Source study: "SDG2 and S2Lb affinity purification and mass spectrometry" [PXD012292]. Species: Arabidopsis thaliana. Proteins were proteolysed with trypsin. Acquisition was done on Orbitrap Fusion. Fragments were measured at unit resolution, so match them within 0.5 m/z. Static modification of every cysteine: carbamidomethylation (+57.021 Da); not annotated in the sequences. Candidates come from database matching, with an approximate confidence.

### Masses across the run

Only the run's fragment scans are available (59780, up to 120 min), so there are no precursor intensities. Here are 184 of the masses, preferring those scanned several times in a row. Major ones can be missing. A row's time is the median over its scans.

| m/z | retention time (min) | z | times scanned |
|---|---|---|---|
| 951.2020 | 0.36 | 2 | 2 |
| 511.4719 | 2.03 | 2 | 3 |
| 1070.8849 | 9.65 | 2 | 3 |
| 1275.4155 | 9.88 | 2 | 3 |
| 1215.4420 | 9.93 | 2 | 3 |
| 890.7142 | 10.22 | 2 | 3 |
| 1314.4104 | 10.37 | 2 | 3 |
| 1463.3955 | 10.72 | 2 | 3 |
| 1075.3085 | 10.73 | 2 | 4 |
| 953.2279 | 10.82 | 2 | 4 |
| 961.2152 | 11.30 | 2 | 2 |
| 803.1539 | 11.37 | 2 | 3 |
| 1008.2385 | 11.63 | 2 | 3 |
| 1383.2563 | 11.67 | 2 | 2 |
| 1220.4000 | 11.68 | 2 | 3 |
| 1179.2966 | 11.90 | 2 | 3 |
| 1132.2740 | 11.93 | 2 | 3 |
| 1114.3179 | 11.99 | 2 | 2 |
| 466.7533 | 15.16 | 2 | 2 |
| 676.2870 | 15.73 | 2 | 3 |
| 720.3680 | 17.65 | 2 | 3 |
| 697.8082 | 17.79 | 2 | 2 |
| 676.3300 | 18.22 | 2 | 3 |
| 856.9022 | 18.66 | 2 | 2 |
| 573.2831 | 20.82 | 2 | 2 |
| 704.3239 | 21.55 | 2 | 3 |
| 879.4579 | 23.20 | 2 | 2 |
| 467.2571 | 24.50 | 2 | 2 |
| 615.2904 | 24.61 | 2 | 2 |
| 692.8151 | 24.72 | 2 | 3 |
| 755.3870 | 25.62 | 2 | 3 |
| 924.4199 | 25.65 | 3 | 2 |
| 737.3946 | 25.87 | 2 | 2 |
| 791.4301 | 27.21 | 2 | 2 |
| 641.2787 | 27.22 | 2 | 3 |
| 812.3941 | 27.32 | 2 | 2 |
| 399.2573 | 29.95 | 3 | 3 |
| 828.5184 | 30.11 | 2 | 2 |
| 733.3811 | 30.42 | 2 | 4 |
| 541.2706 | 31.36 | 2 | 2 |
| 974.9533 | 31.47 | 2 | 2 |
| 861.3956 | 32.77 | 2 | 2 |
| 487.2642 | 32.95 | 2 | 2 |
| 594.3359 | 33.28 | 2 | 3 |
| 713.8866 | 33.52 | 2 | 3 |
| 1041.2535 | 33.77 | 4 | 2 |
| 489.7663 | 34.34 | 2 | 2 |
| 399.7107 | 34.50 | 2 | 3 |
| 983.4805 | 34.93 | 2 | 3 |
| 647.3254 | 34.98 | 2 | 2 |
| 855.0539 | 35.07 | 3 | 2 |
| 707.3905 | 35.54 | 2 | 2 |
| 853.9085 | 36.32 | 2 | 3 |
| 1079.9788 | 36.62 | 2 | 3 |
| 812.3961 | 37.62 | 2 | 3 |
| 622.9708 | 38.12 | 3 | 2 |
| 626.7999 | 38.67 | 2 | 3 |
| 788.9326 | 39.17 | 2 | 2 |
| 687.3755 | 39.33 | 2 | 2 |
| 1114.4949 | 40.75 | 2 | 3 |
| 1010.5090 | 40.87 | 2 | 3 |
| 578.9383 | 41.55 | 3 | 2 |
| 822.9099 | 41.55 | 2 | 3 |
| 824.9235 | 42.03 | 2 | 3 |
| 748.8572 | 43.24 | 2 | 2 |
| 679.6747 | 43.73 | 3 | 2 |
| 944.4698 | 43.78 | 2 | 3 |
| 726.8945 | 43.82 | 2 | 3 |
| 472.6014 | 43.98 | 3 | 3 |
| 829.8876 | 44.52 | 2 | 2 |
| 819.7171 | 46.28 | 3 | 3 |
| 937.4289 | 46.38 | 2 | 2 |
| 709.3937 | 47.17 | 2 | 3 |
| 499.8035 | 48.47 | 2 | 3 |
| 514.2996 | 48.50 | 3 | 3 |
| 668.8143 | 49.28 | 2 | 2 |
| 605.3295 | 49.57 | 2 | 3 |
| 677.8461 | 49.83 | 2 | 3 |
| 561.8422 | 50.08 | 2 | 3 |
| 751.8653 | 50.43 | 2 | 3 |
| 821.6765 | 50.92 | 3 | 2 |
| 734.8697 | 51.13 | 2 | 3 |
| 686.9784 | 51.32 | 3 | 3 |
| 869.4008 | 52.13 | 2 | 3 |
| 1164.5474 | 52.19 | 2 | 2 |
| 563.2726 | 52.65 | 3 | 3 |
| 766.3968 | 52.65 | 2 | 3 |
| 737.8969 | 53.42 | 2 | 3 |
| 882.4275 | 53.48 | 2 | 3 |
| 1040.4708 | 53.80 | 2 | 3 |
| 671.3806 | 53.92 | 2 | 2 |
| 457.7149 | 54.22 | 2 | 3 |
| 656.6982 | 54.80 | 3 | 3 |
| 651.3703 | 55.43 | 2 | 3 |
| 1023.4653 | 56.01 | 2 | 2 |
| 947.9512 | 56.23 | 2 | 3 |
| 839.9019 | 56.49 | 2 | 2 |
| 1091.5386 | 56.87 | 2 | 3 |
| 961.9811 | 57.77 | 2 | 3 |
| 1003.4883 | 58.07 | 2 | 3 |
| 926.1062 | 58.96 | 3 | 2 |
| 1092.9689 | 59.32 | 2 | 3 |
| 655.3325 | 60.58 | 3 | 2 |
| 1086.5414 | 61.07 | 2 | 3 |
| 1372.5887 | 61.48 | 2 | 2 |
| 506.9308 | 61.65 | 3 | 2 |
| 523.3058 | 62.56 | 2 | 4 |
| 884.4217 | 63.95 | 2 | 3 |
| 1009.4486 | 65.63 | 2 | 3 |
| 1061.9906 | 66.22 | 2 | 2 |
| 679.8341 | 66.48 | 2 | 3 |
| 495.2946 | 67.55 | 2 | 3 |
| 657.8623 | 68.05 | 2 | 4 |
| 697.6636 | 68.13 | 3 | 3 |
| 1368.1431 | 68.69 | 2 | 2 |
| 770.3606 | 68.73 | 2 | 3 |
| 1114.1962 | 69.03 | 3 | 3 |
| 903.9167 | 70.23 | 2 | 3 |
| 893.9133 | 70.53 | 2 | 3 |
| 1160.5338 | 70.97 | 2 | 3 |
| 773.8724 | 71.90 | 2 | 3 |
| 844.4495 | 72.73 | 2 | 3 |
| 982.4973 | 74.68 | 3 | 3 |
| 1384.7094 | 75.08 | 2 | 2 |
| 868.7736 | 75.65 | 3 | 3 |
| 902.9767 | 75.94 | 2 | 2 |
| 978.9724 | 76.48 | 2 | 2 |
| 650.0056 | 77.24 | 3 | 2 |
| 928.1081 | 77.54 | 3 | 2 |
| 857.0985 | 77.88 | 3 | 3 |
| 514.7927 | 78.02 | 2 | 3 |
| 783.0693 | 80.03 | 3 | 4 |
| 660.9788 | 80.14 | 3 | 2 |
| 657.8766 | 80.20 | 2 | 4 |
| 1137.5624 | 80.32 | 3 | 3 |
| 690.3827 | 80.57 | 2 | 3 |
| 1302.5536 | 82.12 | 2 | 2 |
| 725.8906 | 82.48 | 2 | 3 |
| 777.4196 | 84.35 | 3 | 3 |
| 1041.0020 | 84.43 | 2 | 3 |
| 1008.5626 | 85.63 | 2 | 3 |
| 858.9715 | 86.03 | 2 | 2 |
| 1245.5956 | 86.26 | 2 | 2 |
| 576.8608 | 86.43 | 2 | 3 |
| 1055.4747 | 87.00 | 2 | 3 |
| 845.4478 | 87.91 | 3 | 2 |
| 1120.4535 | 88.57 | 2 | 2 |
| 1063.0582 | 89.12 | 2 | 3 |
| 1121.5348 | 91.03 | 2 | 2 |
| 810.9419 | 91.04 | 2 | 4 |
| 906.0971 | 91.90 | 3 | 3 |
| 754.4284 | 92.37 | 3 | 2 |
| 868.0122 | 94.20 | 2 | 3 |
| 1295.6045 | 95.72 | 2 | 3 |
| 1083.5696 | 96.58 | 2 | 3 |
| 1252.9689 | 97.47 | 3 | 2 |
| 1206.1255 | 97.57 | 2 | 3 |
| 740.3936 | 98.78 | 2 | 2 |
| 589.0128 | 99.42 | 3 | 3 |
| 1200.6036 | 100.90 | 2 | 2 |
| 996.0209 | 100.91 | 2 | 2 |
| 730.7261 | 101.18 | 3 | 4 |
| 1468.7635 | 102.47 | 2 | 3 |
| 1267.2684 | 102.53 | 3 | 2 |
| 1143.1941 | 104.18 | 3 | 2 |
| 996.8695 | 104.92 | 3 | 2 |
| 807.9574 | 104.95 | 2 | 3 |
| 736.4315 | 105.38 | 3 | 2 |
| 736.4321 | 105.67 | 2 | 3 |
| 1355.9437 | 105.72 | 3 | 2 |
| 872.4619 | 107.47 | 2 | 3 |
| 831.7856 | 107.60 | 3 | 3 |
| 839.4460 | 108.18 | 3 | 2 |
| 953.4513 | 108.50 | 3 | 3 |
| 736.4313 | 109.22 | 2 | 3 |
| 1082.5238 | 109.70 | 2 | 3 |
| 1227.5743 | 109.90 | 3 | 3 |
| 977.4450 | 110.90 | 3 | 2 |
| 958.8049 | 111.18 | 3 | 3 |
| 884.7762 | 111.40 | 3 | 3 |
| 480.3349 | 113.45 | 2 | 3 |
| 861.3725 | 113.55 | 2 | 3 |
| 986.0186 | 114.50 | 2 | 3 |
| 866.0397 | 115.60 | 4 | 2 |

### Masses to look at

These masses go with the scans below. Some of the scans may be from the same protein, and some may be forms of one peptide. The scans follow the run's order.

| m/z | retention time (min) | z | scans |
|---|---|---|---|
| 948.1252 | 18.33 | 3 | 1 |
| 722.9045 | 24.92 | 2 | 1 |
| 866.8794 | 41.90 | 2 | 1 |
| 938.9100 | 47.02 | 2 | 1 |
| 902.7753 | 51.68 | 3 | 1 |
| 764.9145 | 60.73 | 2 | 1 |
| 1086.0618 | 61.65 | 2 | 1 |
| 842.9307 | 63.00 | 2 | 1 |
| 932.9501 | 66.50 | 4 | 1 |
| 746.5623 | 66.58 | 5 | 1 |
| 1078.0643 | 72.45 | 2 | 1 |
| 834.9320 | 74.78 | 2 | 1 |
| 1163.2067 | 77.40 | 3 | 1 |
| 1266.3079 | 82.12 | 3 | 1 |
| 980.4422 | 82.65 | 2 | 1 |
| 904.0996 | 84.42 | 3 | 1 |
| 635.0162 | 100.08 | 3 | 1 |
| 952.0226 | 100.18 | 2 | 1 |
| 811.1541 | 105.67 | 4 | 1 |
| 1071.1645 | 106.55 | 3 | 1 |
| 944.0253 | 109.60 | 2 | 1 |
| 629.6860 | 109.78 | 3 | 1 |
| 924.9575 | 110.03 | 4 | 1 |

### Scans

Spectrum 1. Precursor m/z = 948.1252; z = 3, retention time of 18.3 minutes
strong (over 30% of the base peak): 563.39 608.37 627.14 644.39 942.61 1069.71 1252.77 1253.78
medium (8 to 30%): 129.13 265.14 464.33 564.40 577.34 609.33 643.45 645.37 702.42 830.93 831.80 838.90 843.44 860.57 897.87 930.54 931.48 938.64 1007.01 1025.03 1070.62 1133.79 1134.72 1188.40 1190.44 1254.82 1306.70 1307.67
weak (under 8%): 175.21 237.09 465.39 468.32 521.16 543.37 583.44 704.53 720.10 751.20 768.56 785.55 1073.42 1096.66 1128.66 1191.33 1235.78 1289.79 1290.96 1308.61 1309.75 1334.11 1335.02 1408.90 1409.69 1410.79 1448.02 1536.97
Assignments: y1 = 175.21 | y4 = 468.32 | y5 = 583.44 | y12 = 1306.70 | y14^2 = 768.56 | y20^2 = 1069.71 | y21^2 = 1133.79 | y22^2 = 1190.44 | b2 = 265.14 | b4 = 464.33 | b5 = 577.34 | b13 = 1408.90 | b14 = 1536.97 | b17^3 = 608.37 | b18^3 = 627.14 | b20^2 = 1073.42 | b22^2 = 1188.40 | b25^2 = 1335.02 | b7-17 = 785.55 | a2 = 237.09 | y24^3 or b16^2 = 860.57 | b4 isotope = 465.39
Peptide call: TYAQIKPSETTSTKPSTGEHDDGHVR 0.98
Protein: TIM-barrel signal transduction protein (AXX17_At5g66350, A0A178UIK5)

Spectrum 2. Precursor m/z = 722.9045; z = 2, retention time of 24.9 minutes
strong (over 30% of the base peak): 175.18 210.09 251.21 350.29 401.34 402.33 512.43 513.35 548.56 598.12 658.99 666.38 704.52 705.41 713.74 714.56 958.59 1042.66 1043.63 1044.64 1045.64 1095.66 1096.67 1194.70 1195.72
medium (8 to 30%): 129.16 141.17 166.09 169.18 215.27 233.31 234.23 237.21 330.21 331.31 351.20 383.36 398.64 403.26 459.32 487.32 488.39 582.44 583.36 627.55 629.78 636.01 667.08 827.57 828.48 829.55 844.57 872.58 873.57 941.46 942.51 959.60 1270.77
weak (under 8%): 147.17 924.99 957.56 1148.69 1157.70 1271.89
Assignments: y1 = 175.18 | y3 = 401.34 | y4 = 488.39 | y7 = 844.57 | y8 = 958.59 | y9 = 1095.66 | y9^2 = 548.56 | y10 = 1194.70 | y10^2 = 598.12 | y11^2 = 666.38 | b2 = 251.21 | b3 = 350.29 | b4 = 487.32 | b8 = 957.56 | b10 = 1157.70 | b11 = 1270.77 | b11^2 = 636.01 | y3-18 = 383.36 | y7-17 = 827.57 | y8-17 = 941.46 | b2-18 = 233.31 | b2-17 = 234.23 | a4 = 459.32 | precursor-18^2 = 713.74 | b3 isotope = 351.20 | y8 isotope = 959.60 | y9 isotope = 1096.67 | y10 isotope = 1195.72 | b11 isotope = 1271.89
Peptide call: IHVHNEQVSLIR 0.99
Protein: TIM-barrel signal transduction protein (AXX17_At5g66350, A0A178UIK5)

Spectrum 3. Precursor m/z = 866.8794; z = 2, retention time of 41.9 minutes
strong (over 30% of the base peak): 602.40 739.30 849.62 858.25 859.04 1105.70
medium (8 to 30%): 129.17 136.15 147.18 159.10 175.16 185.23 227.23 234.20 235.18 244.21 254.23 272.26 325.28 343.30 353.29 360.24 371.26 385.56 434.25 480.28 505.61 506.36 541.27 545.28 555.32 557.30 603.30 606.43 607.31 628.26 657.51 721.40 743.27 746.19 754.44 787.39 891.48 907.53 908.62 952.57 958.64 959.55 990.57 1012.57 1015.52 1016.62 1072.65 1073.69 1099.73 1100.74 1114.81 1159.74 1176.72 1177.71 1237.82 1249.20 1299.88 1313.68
Assignments: y1 = 175.16 | y4 = 606.43 | y5 = 721.40 | y7 = 891.48 | y8 = 990.57 | y9 = 1105.70 | y10 = 1176.72 | y11 = 1313.68 | y11^2 = 657.51 | b5 = 557.30 | b6 = 628.26 | b7 = 743.27 | b10 = 1012.57 | precursor-18^2 = 858.25
Peptide call: CSGDHADVAVDFFHR 0.99
Protein: Beta-glucosidase 21 (BGLU21, Q9C525)

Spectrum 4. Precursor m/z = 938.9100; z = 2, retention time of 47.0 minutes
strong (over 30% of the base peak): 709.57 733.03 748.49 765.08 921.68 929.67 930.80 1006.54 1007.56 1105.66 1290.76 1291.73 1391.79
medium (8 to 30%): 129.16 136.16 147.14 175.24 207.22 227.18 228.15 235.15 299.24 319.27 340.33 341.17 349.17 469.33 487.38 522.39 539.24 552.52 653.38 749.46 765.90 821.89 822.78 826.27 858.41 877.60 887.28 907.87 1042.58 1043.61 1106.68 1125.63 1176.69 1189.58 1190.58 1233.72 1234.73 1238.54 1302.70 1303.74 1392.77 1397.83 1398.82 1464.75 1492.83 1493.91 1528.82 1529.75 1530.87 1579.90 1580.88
Assignments: y1 = 147.14 | y3 = 319.27 | y5 = 539.24 | y6 = 653.38 | y9 = 1042.58 | y10 = 1189.58 | y11 = 1302.70 | y13 = 1528.82 | y13^2 = 765.08 | y14^2 = 821.89 | b2 = 235.15 | b3 = 349.17 | y1-18 = 129.16 | a2 = 207.22 | precursor-17^2 = 930.80 | y9 isotope = 1043.61 | y10 isotope = 1190.58 | y11 isotope = 1303.74 | y13 isotope = 1529.75
Peptide call: YANPEIM[Oxidation]IM[Oxidation]ENGYGDK 0.99
Protein: Beta-glucosidase 21 (BGLU21, Q9C525) (or a close relative)

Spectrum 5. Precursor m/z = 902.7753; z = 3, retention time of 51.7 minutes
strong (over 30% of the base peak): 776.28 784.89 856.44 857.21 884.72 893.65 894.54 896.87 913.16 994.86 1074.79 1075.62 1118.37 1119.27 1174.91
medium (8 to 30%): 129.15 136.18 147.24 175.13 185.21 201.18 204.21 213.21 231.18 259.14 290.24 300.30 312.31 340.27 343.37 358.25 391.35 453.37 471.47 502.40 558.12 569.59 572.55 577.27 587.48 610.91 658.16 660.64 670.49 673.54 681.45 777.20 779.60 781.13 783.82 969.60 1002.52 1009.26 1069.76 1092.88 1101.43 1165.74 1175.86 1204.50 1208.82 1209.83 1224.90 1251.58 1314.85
Assignments: y1 = 175.13 | y2 = 290.24 | y4 = 502.40 | y13^2 = 784.89 | y15^2 = 856.44 | y16^2 = 913.16 | y17^2 = 994.86 | y18^2 = 1074.79 | y19^2 = 1118.37 | y20^2 = 1174.91 | b2 = 259.14 | b3 = 358.25 | b4 = 471.47 | b21^2 = 1208.82 | y20-18^2 = 1165.74 | b3-18 = 340.27 | b4-18 = 453.37 | a2 = 231.18 | precursor-18^3 = 896.87 | imm Y = 136.18
Peptide call: EEVLSCYIGSNQEEKPVKLPDDR picked at isotope +1 0.85; or none of these 0.15
Protein: TIM-barrel signal transduction protein (AXX17_At5g66350, A0A178UIK5)

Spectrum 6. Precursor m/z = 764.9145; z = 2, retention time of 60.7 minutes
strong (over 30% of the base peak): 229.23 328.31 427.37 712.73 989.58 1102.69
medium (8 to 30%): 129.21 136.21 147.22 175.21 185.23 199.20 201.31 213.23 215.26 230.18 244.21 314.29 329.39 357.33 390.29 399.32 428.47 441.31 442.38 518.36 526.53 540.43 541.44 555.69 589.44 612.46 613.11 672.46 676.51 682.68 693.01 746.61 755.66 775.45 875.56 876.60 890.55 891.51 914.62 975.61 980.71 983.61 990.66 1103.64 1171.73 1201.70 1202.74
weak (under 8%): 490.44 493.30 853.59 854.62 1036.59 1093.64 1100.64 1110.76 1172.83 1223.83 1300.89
Assignments: y1 = 147.22 | y3 = 390.29 | y5 = 518.36 | y6 = 589.44 | y7 = 676.51 | y8 = 775.45 | y9 = 890.55 | y10 = 989.58 | y11 = 1102.69 | y12 = 1201.70 | y13 = 1300.89 | b2 = 229.23 | b3 = 328.31 | b4 = 427.37 | b5 = 540.43 | b8 = 853.59 | y1-18 = 129.21 | a2 = 201.31 | a4 = 399.32 | b4 isotope = 428.47 | b5 isotope = 541.44 | y9 isotope = 891.51 | y10 isotope = 990.66 | y11 isotope = 1103.64 | y12 isotope = 1202.74
Peptide call: VEVVIVDVSAGADQK 0.98
Protein: TIM-barrel signal transduction protein (AXX17_At5g66350, A0A178UIK5)

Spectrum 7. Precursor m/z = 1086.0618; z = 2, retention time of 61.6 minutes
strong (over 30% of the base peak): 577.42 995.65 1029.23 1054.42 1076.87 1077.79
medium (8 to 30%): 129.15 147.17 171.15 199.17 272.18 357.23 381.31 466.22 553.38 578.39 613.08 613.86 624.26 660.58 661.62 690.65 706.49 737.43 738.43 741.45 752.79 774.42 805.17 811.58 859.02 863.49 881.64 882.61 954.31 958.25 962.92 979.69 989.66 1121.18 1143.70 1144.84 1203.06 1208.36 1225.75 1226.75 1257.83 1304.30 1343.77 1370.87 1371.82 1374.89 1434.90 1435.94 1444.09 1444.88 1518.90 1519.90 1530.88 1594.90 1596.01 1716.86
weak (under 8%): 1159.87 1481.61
Assignments: y1 = 147.17 | y3 = 381.31 | y5 = 577.42 | y11 = 1143.70 | y14 = 1434.90 | y15^2 = 774.42 | y19^2 = 979.69 | y20^2 = 1029.23 | b4 = 466.22 | b5 = 553.38 | b6 = 624.26 | b7 = 737.43 | b9 = 881.64 | b15 = 1481.61 | b15^2 = 741.45 | b16 = 1594.90 | y1-18 = 129.15 | y15-17 = 1530.88 | b9-18 = 863.49 | precursor-18^2 = 1076.87 | y5 isotope = 578.39 | b7 isotope = 738.43 | y11 isotope = 1144.84 | y14 isotope = 1435.94 | b16 isotope = 1596.01
Peptide call: NVDHSAIGSM[Oxidation]PLTAALPVYAK 0.99
Protein: Beta-glucosidase 21 (BGLU21, Q9C525)

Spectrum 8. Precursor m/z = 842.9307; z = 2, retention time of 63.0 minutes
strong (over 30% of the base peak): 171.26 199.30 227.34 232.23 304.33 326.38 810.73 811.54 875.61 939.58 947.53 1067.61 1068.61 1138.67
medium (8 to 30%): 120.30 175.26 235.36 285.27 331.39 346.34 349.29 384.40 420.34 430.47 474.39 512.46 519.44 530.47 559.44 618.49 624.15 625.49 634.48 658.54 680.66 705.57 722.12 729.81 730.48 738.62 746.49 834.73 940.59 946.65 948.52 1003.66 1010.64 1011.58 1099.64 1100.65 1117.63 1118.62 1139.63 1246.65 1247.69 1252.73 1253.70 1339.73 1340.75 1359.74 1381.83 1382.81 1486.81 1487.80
Assignments: y1 = 175.26 | y2 = 232.23 | y3 = 331.39 | y4 = 430.47 | y6 = 634.48 | y7 = 705.57 | y9 = 939.58 | y10 = 1010.64 | y11 = 1067.61 | y12 = 1138.67 | y13 = 1252.73 | y14 = 1339.73 | y15 = 1486.81 | b2 = 199.30 | b3 = 346.34 | b6 = 618.49 | b8 = 746.49 | y5-18 = 559.44 | b5-17 = 530.47 | b7-17 = 658.54 | a2 = 171.26 | a5 = 519.44 | imm F = 120.30 | y9 isotope = 940.59 | y10 isotope = 1011.58 | y11 isotope = 1068.61 | y12 isotope = 1139.63 | y13 isotope = 1253.70 | y14 isotope = 1340.75 | y15 isotope = 1487.80
Peptide call: VVFSNAGASFAGM[Oxidation]VVGR 0.99
Protein: TIM-barrel signal transduction protein (AXX17_At5g66350, A0A178UIK5)

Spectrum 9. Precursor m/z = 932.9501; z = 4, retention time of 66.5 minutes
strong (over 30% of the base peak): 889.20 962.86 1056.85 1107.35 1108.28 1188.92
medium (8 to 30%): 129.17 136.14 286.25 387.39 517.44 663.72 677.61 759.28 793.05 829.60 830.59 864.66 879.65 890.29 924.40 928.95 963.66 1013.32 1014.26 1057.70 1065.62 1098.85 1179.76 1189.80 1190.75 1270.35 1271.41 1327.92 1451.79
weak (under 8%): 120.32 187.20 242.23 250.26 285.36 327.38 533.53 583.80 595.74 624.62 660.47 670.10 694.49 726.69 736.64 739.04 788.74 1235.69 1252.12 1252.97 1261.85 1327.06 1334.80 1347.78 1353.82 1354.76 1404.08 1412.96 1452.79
Assignments: y4 = 517.44 | y7 = 829.60 | y12 = 1412.96 | y13^2 = 788.74 | y15^2 = 889.20 | y16^2 = 962.86 | y17^2 = 1013.32 | y18^2 = 1056.85 | y19^2 = 1107.35 | y20^2 = 1188.92 | y20^3 = 793.05 | y21^2 = 1270.35 | b2 = 242.23 | b6 = 660.47 | b12 = 1353.82 | b12^2 = 677.61 | b13^2 = 759.28 | y1-18 = 129.17 | y20-18^2 = 1179.76 | imm F = 120.32 | imm Y = 136.14 | y7 isotope = 830.59 | b12 isotope = 1354.76
Peptide call: LKDSTDFVGLNYYTSTFSNYNEKPDPSKPSWK 0.99
Protein: Beta-glucosidase 21 (BGLU21, Q9C525)

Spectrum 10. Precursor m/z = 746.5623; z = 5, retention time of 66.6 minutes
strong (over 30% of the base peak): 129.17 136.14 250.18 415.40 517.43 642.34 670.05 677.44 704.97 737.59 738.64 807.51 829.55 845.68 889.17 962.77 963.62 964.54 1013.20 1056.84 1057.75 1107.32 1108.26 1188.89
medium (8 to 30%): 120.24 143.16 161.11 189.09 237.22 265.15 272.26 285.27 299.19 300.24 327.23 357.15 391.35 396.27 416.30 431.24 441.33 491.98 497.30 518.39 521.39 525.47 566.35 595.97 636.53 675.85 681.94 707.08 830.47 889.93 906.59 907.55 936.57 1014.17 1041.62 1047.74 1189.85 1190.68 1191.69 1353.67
The same neutral mass as scan 9, at another charge and at about the same time. Recurring here: scan 9's y4, y7, y15^2, y16^2, y17^2, y18^2, y19^2 and y20^2.
Assignments: y4 = 517.43 | y7 = 829.55 | y7^2 = 415.40 | y9 = 1041.62 | y9^2 = 521.39 | y12^2 = 707.08 | y14^2 = 845.68 | y15^2 = 889.17 | y16^2 = 962.77 | y17^2 = 1013.20 | y17^3 = 675.85 | y18^2 = 1056.84 | y18^3 = 704.97 | y19^2 = 1107.32 | y19^3 = 738.64 | y20^2 = 1188.89 | b3 = 357.15 | b7 = 807.51 | b8 = 906.59 | b9 = 963.62 | b11^2 = 595.97 | b12 = 1353.67 | b12^2 = 677.44 | y1-18 = 129.17 | y18-18^2 = 1047.74 | y16^3 or b6-18 = 642.34 | imm F = 120.24 | imm Y = 136.14 | y7 isotope = 830.47 | b9 isotope = 964.54
Peptide call: LKDSTDFVGLNYYTSTFSNYNEKPDPSKPSWK 0.99
Protein: Beta-glucosidase 21 (BGLU21, Q9C525)

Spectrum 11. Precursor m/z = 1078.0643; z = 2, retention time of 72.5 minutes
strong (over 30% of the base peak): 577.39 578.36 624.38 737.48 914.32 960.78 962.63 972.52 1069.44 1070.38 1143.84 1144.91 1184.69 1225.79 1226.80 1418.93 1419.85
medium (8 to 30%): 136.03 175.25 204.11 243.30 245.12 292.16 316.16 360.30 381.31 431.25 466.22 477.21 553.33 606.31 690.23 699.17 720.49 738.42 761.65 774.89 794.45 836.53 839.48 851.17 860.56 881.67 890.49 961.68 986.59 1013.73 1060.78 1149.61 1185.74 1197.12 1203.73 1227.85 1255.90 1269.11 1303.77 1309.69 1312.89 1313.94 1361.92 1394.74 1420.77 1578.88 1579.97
Compared with scan 7, the neutral mass is about 15.99 Da lighter. Shared peaks include that scan's b4, b5, b6, b7, y3, y5 and y11. Moved by the same mass: scan 7's b16 to 1578.88, y14 to 1418.93.
Assignments: y3 = 381.31 | y5 = 577.39 | y7 = 761.65 | y11 = 1143.84 | y13 = 1361.92 | y14 = 1418.93 | y18^2 = 914.32 | b4 = 466.22 | b5 = 553.33 | b6 = 624.38 | b7 = 737.48 | b8 = 794.45 | b14 = 1394.74 | b16 = 1578.88 | y17-18^2 = 836.53 | y19-18^2 = 962.63 | b6-18 = 606.31 | b7-17 = 720.49 | precursor-18^2 = 1069.44 | imm Y = 136.03 | y5 isotope = 578.36 | b7 isotope = 738.42 | y14 isotope = 1419.85 | b16 isotope = 1579.97
Peptide call: NVDHSAIGSMPLTAALPVYAK 0.99
Protein: Beta-glucosidase 21 (BGLU21, Q9C525)

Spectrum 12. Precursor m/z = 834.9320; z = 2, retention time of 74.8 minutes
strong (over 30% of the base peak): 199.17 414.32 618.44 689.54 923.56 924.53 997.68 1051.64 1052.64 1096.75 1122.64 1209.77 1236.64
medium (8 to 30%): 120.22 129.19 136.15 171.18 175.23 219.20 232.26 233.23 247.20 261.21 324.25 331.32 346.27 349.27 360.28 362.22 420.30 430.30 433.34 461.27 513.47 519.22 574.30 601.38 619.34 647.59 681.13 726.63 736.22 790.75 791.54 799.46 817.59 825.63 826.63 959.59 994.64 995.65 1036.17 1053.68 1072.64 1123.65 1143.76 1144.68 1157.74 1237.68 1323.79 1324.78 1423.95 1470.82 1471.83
Relative to scan 8, the neutral mass is about 16.00 Da lighter. The peaks in common include scan 8's b2, b3, y1, y2, y3 and y4. Shifted by that mass: that scan's y7 to 689.54, y9 to 923.56, y10 to 994.64, y11 to 1051.64, y12 to 1122.64.
Assignments: y1 = 175.23 | y2 = 232.26 | y3 = 331.32 | y4 = 430.30 | y7 = 689.54 | y9 = 923.56 | y10 = 994.64 | y11 = 1051.64 | y12 = 1122.64 | y13 = 1236.64 | y14 = 1323.79 | y15 = 1470.82 | y15^2 = 736.22 | b2 = 199.17 | b3 = 346.27 | b4 = 433.34 | a2 = 171.18 | b6-17 or y6-17 = 601.38 | y6 or b6 = 618.44 | imm F = 120.22 | y9 isotope = 924.53 | y10 isotope = 995.65 | y11 isotope = 1052.64 | y12 isotope = 1123.65 | y13 isotope = 1237.68 | y14 isotope = 1324.78 | y15 isotope = 1471.83
Peptide call: VVFSNAGASFAGMVVGR 0.99
Protein: TIM-barrel signal transduction protein (AXX17_At5g66350, A0A178UIK5)

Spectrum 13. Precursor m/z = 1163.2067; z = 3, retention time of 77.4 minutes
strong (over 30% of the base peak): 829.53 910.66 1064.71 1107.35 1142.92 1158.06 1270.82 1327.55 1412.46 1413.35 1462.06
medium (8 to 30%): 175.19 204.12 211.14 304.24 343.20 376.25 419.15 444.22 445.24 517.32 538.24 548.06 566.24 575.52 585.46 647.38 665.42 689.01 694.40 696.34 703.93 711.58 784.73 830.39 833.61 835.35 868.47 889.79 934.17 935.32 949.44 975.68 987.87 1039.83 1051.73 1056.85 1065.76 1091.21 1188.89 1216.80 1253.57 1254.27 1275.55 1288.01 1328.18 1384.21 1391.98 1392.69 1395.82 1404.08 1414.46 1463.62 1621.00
Against scan 9, this peptide measures about 241.17 Da lighter. Shared peaks include that scan's y4, y7, y19^2 and y20^2. Moved by the same mass: that scan's b6 to 419.15 (b4 here).
Assignments: y4 = 517.32 | y7 = 829.53 | y10^2 = 585.46 | y19^2 = 1107.35 | y20^2 = 1188.89 | y22^2 = 1327.55 | y24^2 = 1412.46 | y25^2 = 1462.06 | b3 = 304.24 | b4 = 419.15 | b5 = 566.24 | b6 = 665.42 | b8 = 835.35 | b9 = 949.44 | b11 = 1275.55 | b12^2 = 689.01 | b13 = 1463.62 | a5 = 538.24 | y7 isotope = 830.39
Peptide call: DSTDFVGLNYYTSTFSNYNEKPDPSKPSWK 0.90
Protein: Beta-glucosidase 21 (BGLU21, Q9C525)

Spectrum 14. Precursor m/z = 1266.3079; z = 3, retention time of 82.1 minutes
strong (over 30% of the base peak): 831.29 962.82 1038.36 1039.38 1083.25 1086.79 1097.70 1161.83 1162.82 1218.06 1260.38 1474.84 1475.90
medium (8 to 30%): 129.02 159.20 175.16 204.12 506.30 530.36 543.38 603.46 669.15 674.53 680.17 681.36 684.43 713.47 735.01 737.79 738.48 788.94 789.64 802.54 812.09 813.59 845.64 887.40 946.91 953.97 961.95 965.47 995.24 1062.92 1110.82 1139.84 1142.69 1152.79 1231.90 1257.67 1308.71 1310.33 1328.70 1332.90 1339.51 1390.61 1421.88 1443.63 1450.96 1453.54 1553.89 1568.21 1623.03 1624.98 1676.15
Assignments: y1 = 175.16 | y4 = 506.30 | y13^2 = 737.79 | y19^2 = 1110.82 | y25^2 = 1390.61 | b6 = 674.53 | b7 = 802.54 | b15^2 = 788.94 | b16^2 = 845.64 | b18^2 = 953.97 | b21^2 = 1161.83 | b21-18^2 = 1152.79 | a1 = 129.02 | b19-18^2 or y17-17^2 = 995.24 | y13 or b27^2 = 1474.84 | imm W = 159.20
Peptide call: RIPGLHQITSIGSTDITDTWEPTEEGLQTIETTR picked at isotope +1 0.75; or none of these 0.25
Protein: hypothetical protein (AT9943_LOCUS1748, A0A7G2DUN1), if the peptide is right

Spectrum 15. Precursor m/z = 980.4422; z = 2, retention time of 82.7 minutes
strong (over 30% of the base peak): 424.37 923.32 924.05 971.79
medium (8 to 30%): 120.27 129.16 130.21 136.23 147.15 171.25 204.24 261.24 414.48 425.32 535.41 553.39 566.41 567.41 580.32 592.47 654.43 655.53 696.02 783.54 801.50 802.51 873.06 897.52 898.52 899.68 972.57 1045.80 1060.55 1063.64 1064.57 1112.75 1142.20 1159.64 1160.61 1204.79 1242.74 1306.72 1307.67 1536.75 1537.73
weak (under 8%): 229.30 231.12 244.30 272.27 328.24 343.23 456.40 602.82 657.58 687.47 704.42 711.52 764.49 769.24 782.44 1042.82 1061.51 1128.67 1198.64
Assignments: y1 = 147.15 | y2 = 204.24 | y3 = 261.24 | y4 = 424.37 | y5 = 553.39 | y6 = 654.43 | y7 = 801.50 | y9 = 1063.64 | y15^2 = 923.32 | b5 = 711.52 | b6 = 782.44 | b7 = 897.52 | b8 = 1060.55 | b9 = 1159.64 | b9^2 = 580.32 | b10 = 1306.72 | b11^2 = 704.42 | b12 = 1536.75 | y1-18 = 129.16 | y3-17 = 244.30 | y5-18 = 535.41 | y7-18 = 783.54 | b6-18 = 764.49 | precursor-18^2 = 971.79 | imm F = 120.27 | imm Y = 136.23 | y4 isotope = 425.32 | y6 isotope = 655.53 | y7 isotope = 802.51 | b7 isotope = 898.52 | b8 isotope = 1061.51 | y9 isotope = 1064.57 | b10 isotope = 1307.67 | b12 isotope = 1537.73
Peptide call: DFREYADYVFTEYGGK 0.99
Protein: Beta-glucosidase 21 (BGLU21, Q9C525) (or a close relative)

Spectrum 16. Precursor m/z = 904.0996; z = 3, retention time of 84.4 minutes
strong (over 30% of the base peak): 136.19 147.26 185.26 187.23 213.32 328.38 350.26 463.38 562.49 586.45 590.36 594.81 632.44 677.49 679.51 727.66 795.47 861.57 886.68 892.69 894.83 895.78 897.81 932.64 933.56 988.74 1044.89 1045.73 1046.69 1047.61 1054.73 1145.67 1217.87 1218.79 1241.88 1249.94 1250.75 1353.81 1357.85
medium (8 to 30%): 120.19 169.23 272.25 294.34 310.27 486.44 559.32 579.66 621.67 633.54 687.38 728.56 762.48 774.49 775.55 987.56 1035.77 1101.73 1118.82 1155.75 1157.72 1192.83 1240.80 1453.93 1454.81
Assignments: y1 = 147.26 | y2 = 294.34 | y5 = 632.44 | y6 = 795.47 | y9 = 1054.73 | y10 = 1155.75 | y12 = 1353.81 | y12^2 = 677.49 | y17^2 = 988.74 | y18^2 = 1044.89 | y19^2 = 1118.82 | y21^2 = 1249.94 | b2 = 213.32 | b3 = 328.38 | b11 = 1357.85 | b11^2 = 679.51 | b12 = 1454.81 | y21-18^2 = 1240.80 | b3-18 = 310.27 | b7-18 = 774.49 | a2 = 185.26 | imm F = 120.19 | imm Y = 136.19
Peptide call: VLDFM[Oxidation]LGWHLEPTTSGDYPQIM[Oxidation]K 0.99
Protein: Beta-glucosidase 21 (BGLU21, Q9C525)

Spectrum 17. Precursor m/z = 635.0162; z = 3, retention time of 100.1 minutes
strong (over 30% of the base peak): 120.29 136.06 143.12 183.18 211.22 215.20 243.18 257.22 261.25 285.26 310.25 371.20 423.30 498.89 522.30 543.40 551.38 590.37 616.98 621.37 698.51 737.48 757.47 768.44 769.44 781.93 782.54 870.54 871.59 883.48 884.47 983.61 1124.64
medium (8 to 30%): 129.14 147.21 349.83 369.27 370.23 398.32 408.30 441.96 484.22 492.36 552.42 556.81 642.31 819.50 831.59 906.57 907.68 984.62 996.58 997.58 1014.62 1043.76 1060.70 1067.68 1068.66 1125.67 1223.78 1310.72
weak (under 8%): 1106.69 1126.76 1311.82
Assignments: y1 = 147.21 | y3 = 261.25 | y4 = 408.30 | y5 = 522.30 | y6 = 621.37 | y7 = 768.44 | y8 = 883.48 | y9 = 996.58 | y9^2 = 498.89 | y10 = 1067.68 | y11 = 1124.64 | y12 = 1223.78 | y13 = 1310.72 | b13^2 = 642.31 | y1-18 = 129.14 | y3-18 = 243.18 | y11-18 = 1106.69 | a2 = 143.12 | imm F = 120.29 | y7 isotope = 769.44 | y8 isotope = 884.47 | y9 isotope = 997.58 | y10 isotope = 1068.66 | y11 isotope = 1125.67 | y13 isotope = 1311.82
Peptide call: GIPLVLSVGALDM[Oxidation]VNFGGK 0.99
Protein: TIM-barrel signal transduction protein (AXX17_At5g66350, A0A178UIK5)

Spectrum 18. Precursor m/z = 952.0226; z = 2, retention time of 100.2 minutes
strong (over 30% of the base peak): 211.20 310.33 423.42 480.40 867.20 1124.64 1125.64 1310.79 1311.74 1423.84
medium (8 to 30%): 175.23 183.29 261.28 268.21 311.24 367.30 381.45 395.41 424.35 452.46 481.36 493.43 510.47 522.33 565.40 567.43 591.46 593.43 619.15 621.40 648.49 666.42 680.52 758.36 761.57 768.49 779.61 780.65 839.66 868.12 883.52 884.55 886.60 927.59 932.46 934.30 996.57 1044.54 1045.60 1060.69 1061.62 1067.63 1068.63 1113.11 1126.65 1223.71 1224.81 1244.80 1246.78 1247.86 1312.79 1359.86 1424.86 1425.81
Same neutral mass as scan 17, in a different charge state and at about the same time. Shared peaks include scan 17's y6, y7, y8, y9, y10, y11, y12 and y13.
Assignments: y3 = 261.28 | y5 = 522.33 | y6 = 621.40 | y7 = 768.49 | y8 = 883.52 | y9 = 996.57 | y10 = 1067.63 | y11 = 1124.64 | y12 = 1223.71 | y13 = 1310.79 | y14 = 1423.84 | y17^2 = 867.20 | b3 = 268.21 | b4 = 381.45 | b5 = 480.40 | b6 = 593.43 | b7 = 680.52 | b8 = 779.61 | b8-18 = 761.57 | a5 = 452.46 | b5 isotope = 481.36 | y8 isotope = 884.55 | y10 isotope = 1068.63 | y11 isotope = 1125.64 | y12 isotope = 1224.81 | y13 isotope = 1311.74 | y14 isotope = 1424.86
Peptide call: GIPLVLSVGALDM[Oxidation]VNFGGK 0.99
Protein: TIM-barrel signal transduction protein (AXX17_At5g66350, A0A178UIK5)

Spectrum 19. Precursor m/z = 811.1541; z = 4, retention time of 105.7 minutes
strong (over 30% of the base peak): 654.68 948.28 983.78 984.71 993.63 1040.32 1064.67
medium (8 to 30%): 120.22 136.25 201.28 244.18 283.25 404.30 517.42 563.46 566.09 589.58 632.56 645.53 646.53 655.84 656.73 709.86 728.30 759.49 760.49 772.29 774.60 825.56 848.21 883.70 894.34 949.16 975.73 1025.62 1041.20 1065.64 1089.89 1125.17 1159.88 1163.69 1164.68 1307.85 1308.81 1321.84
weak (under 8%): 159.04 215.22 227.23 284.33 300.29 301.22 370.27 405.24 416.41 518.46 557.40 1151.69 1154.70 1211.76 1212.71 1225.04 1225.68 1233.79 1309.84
Assignments: y2 = 244.18 | y3 = 404.30 | y4 = 517.42 | y5 = 646.53 | y6 = 759.49 | y8 = 993.63 | y9 = 1064.67 | y10 = 1163.69 | b11 = 1321.84 | b12^2 = 709.86 | b15^2 = 883.70 | b15^3 = 589.58 | b16^2 = 948.28 | b16^3 = 632.56 | b17^2 = 983.78 | b18^2 = 1040.32 | b19^2 = 1089.89 | b20^2 = 1125.17 | y2-17 = 227.23 | b7-17 = 825.56 | b21-18^2 = 1159.88 | y14^2 or b13^2 = 774.60 | y15^2 or b14^2 = 848.21 | imm F = 120.22 | imm Y = 136.25 | y3 isotope = 405.24 | y9 isotope = 1065.64 | y10 isotope = 1164.68
Peptide call: QVNIYSHHINDPEFAEALVASFLEICPK 0.99
Protein: TIM-barrel signal transduction protein (AXX17_At5g66350, A0A178UIK5)

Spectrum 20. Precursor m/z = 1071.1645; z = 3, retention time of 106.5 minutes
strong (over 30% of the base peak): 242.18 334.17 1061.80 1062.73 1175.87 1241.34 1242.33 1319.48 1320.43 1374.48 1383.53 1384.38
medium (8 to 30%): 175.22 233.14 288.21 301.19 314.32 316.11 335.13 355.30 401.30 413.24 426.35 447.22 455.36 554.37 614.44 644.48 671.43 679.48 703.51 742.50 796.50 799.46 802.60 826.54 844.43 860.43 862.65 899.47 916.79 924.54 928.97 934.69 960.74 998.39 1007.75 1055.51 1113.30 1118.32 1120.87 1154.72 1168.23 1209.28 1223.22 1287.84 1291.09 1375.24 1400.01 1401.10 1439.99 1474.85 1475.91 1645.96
Assignments: y9 = 998.39 | y10 = 1055.51 | y11 = 1154.72 | y18^2 = 960.74 | y20^2 = 1061.80 | y21^2 = 1118.32 | y22^2 = 1175.87 | y23^2 = 1241.34 | y25^2 = 1319.48 | y26^2 = 1383.53 | y27^2 = 1439.99 | b3 = 334.17 | b4 = 447.22 | b26^2 = 1374.48 | b3-18 = 316.11 | b6-18 = 614.44 | b8-18 = 844.43 | b15-18^2 = 802.60 | y1 or y3^2 = 175.22
Peptide call: EGFIQGVMDITTTEVADHLVGGVM[Oxidation]ACDSSR 0.90
Protein: TIM-barrel signal transduction protein (AXX17_At5g66350, A0A178UIK5)

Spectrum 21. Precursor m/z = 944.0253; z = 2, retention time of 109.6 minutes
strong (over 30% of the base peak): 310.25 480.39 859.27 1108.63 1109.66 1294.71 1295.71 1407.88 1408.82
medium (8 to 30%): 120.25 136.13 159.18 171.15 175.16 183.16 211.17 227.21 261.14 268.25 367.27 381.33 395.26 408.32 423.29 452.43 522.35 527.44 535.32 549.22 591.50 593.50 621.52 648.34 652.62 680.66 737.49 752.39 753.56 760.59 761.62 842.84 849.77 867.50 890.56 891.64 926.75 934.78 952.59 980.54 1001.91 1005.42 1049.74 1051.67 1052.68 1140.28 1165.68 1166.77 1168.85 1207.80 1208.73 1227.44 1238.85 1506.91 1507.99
Relative to scan 17, the neutral mass is about 15.99 Da lighter. Recurring here: that scan's y3, y4, y5 and y6. Shifted by that mass: scan 17's y7 to 752.39, y8 to 867.50, y9 to 980.54, y10 to 1051.67, y11 to 1108.63.
Assignments: y3 = 261.14 | y4 = 408.32 | y5 = 522.35 | y6 = 621.52 | y7 = 752.39 | y8 = 867.50 | y9 = 980.54 | y10 = 1051.67 | y11 = 1108.63 | y12 = 1207.80 | y13 = 1294.71 | y14 = 1407.88 | y15 = 1506.91 | y17^2 = 859.27 | b2 = 171.15 | b3 = 268.25 | b4 = 381.33 | b5 = 480.39 | b6 = 593.50 | b7 = 680.66 | a5 = 452.43 | imm F = 120.25 | y11 isotope = 1109.66 | y12 isotope = 1208.73 | y13 isotope = 1295.71 | y14 isotope = 1408.82 | y15 isotope = 1507.99
Peptide call: GIPLVLSVGALDMVNFGGK 0.99
Protein: TIM-barrel signal transduction protein (AXX17_At5g66350, A0A178UIK5)

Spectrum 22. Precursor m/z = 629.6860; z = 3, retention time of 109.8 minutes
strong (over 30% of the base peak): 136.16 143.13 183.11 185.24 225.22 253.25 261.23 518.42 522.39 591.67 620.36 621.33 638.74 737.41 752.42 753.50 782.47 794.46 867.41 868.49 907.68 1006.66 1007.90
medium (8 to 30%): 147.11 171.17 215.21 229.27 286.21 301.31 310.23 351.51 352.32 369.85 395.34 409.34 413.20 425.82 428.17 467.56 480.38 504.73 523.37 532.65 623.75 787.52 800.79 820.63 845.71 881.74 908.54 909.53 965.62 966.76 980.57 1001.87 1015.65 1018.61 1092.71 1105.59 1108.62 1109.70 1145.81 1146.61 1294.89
Same neutral mass as scan 21, in a different charge state and at about the same time. Recurring here: that scan's b5, y3, y5, y6, y7, y8, y9 and y11.
Assignments: y1 = 147.11 | y3 = 261.23 | y5 = 522.39 | y6 = 621.33 | y7 = 752.42 | y8 = 867.41 | y9 = 980.57 | y11 = 1108.62 | b2 = 171.17 | b5 = 480.38 | b10 = 907.68 | a2 = 143.13 | precursor-18^3 = 623.75 | y5 isotope = 523.37 | y8 isotope = 868.49 | b10 isotope = 908.54 | y11 isotope = 1109.70
Peptide call: GIPLVLSVGALDMVNFGGK 0.99
Protein: TIM-barrel signal transduction protein (AXX17_At5g66350, A0A178UIK5)

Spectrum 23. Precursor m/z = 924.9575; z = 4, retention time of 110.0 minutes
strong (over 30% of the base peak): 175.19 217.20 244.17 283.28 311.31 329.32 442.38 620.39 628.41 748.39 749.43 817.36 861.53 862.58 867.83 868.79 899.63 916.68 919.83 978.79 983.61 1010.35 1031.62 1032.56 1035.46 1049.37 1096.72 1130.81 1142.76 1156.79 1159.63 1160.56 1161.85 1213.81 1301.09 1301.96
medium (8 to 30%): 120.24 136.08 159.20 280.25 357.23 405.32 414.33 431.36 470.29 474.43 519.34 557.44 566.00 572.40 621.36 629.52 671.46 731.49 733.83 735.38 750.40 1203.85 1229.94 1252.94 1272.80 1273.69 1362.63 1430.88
Assignments: y1 = 175.19 | y3 = 405.32 | y4 = 519.34 | y5 = 620.39 | y6 = 748.39 | y7 = 861.53 | y7^2 = 431.36 | y9 = 1031.62 | y10 = 1159.63 | y11 = 1272.80 | b4 = 329.32 | b5 = 442.38 | b6 = 557.44 | b7 = 628.41 | b20^2 = 978.79 | b21^2 = 1035.46 | b27^2 = 1362.63 | a5 = 414.33 | imm F = 120.24 | y5 isotope = 621.36 | y6 isotope = 749.43 | y7 isotope = 862.58 | y9 isotope = 1032.56 | y10 isotope = 1160.56 | y11 isotope = 1273.69
Peptide call: GLSALDAPGKPFCDPEATGALINELQGLIQTNDDR 0.99
Protein: TIM-barrel signal transduction protein (AXX17_At5g66350, A0A178UIK5)

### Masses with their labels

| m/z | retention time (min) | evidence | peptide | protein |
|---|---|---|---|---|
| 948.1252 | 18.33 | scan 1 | TYAQIKPSETTSTKPSTGEHDDGHVR | TIM-barrel signal transduction protein (A0A178UIK5) |
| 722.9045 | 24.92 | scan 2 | IHVHNEQVSLIR | TIM-barrel signal transduction protein (A0A178UIK5) |
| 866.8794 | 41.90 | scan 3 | CSGDHADVAVDFFHR | BGLU21 |
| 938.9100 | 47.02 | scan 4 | YANPEIM[Oxidation]IM[Oxidation]ENGYGDK | BGLU21 (or a close relative) |
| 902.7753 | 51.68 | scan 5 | EEVLSCYIGSNQEEKPVKLPDDR picked at isotope +1 | TIM-barrel signal transduction protein (A0A178UIK5) |
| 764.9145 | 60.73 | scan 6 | VEVVIVDVSAGADQK | TIM-barrel signal transduction protein (A0A178UIK5) |
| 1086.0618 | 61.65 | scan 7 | NVDHSAIGSM[Oxidation]PLTAALPVYAK | BGLU21 |
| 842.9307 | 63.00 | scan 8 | VVFSNAGASFAGM[Oxidation]VVGR | TIM-barrel signal transduction protein (A0A178UIK5) |
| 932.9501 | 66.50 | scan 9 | LKDSTDFVGLNYYTSTFSNYNEKPDPSKPSWK | BGLU21 |
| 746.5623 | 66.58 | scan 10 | LKDSTDFVGLNYYTSTFSNYNEKPDPSKPSWK | BGLU21 |
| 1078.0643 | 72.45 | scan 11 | NVDHSAIGSMPLTAALPVYAK | BGLU21 |
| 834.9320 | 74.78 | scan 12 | VVFSNAGASFAGMVVGR | TIM-barrel signal transduction protein (A0A178UIK5) |
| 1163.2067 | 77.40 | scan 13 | DSTDFVGLNYYTSTFSNYNEKPDPSKPSWK | BGLU21 |
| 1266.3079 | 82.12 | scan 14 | RIPGLHQITSIGSTDITDTWEPTEEGLQTIETTR picked at isotope +1 (uncertain) | hypothetical protein (A0A7G2DUN1), if the peptide is right |
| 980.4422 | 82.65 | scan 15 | DFREYADYVFTEYGGK | BGLU21 (or a close relative) |
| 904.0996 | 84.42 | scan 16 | VLDFM[Oxidation]LGWHLEPTTSGDYPQIM[Oxidation]K | BGLU21 |
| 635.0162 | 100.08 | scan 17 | GIPLVLSVGALDM[Oxidation]VNFGGK | TIM-barrel signal transduction protein (A0A178UIK5) |
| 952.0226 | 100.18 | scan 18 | GIPLVLSVGALDM[Oxidation]VNFGGK | TIM-barrel signal transduction protein (A0A178UIK5) |
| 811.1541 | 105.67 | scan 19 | QVNIYSHHINDPEFAEALVASFLEICPK | TIM-barrel signal transduction protein (A0A178UIK5) |
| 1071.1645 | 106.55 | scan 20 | EGFIQGVMDITTTEVADHLVGGVM[Oxidation]ACDSSR | TIM-barrel signal transduction protein (A0A178UIK5) |
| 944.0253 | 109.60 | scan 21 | GIPLVLSVGALDMVNFGGK | TIM-barrel signal transduction protein (A0A178UIK5) |
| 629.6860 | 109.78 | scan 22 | GIPLVLSVGALDMVNFGGK | TIM-barrel signal transduction protein (A0A178UIK5) |
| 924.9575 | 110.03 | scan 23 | GLSALDAPGKPFCDPEATGALINELQGLIQTNDDR | TIM-barrel signal transduction protein (A0A178UIK5) |

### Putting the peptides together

- Scans 1, 2, 5, 6, 8, 12, 17, 18, 19, 20, 21, 22 and 23: 9 peptides of TIM-barrel signal transduction protein (AXX17_At5g66350, A0A178UIK5). These scans cover residues 43-57, 71-93, 183-199, 260-289, 297-315, 327-338 and 370-458 of its 754 residues.
- Scans 3, 4, 7, 9, 10, 11, 13, 15 and 16: 7 peptides of Beta-glucosidase 21 (BGLU21, Q9C525). These scans cover residues 81-95, 180-195, 294-316, 334-365, 376-396 and 409-424 of its 524 residues. 2 of the peptides could also come from a close relative.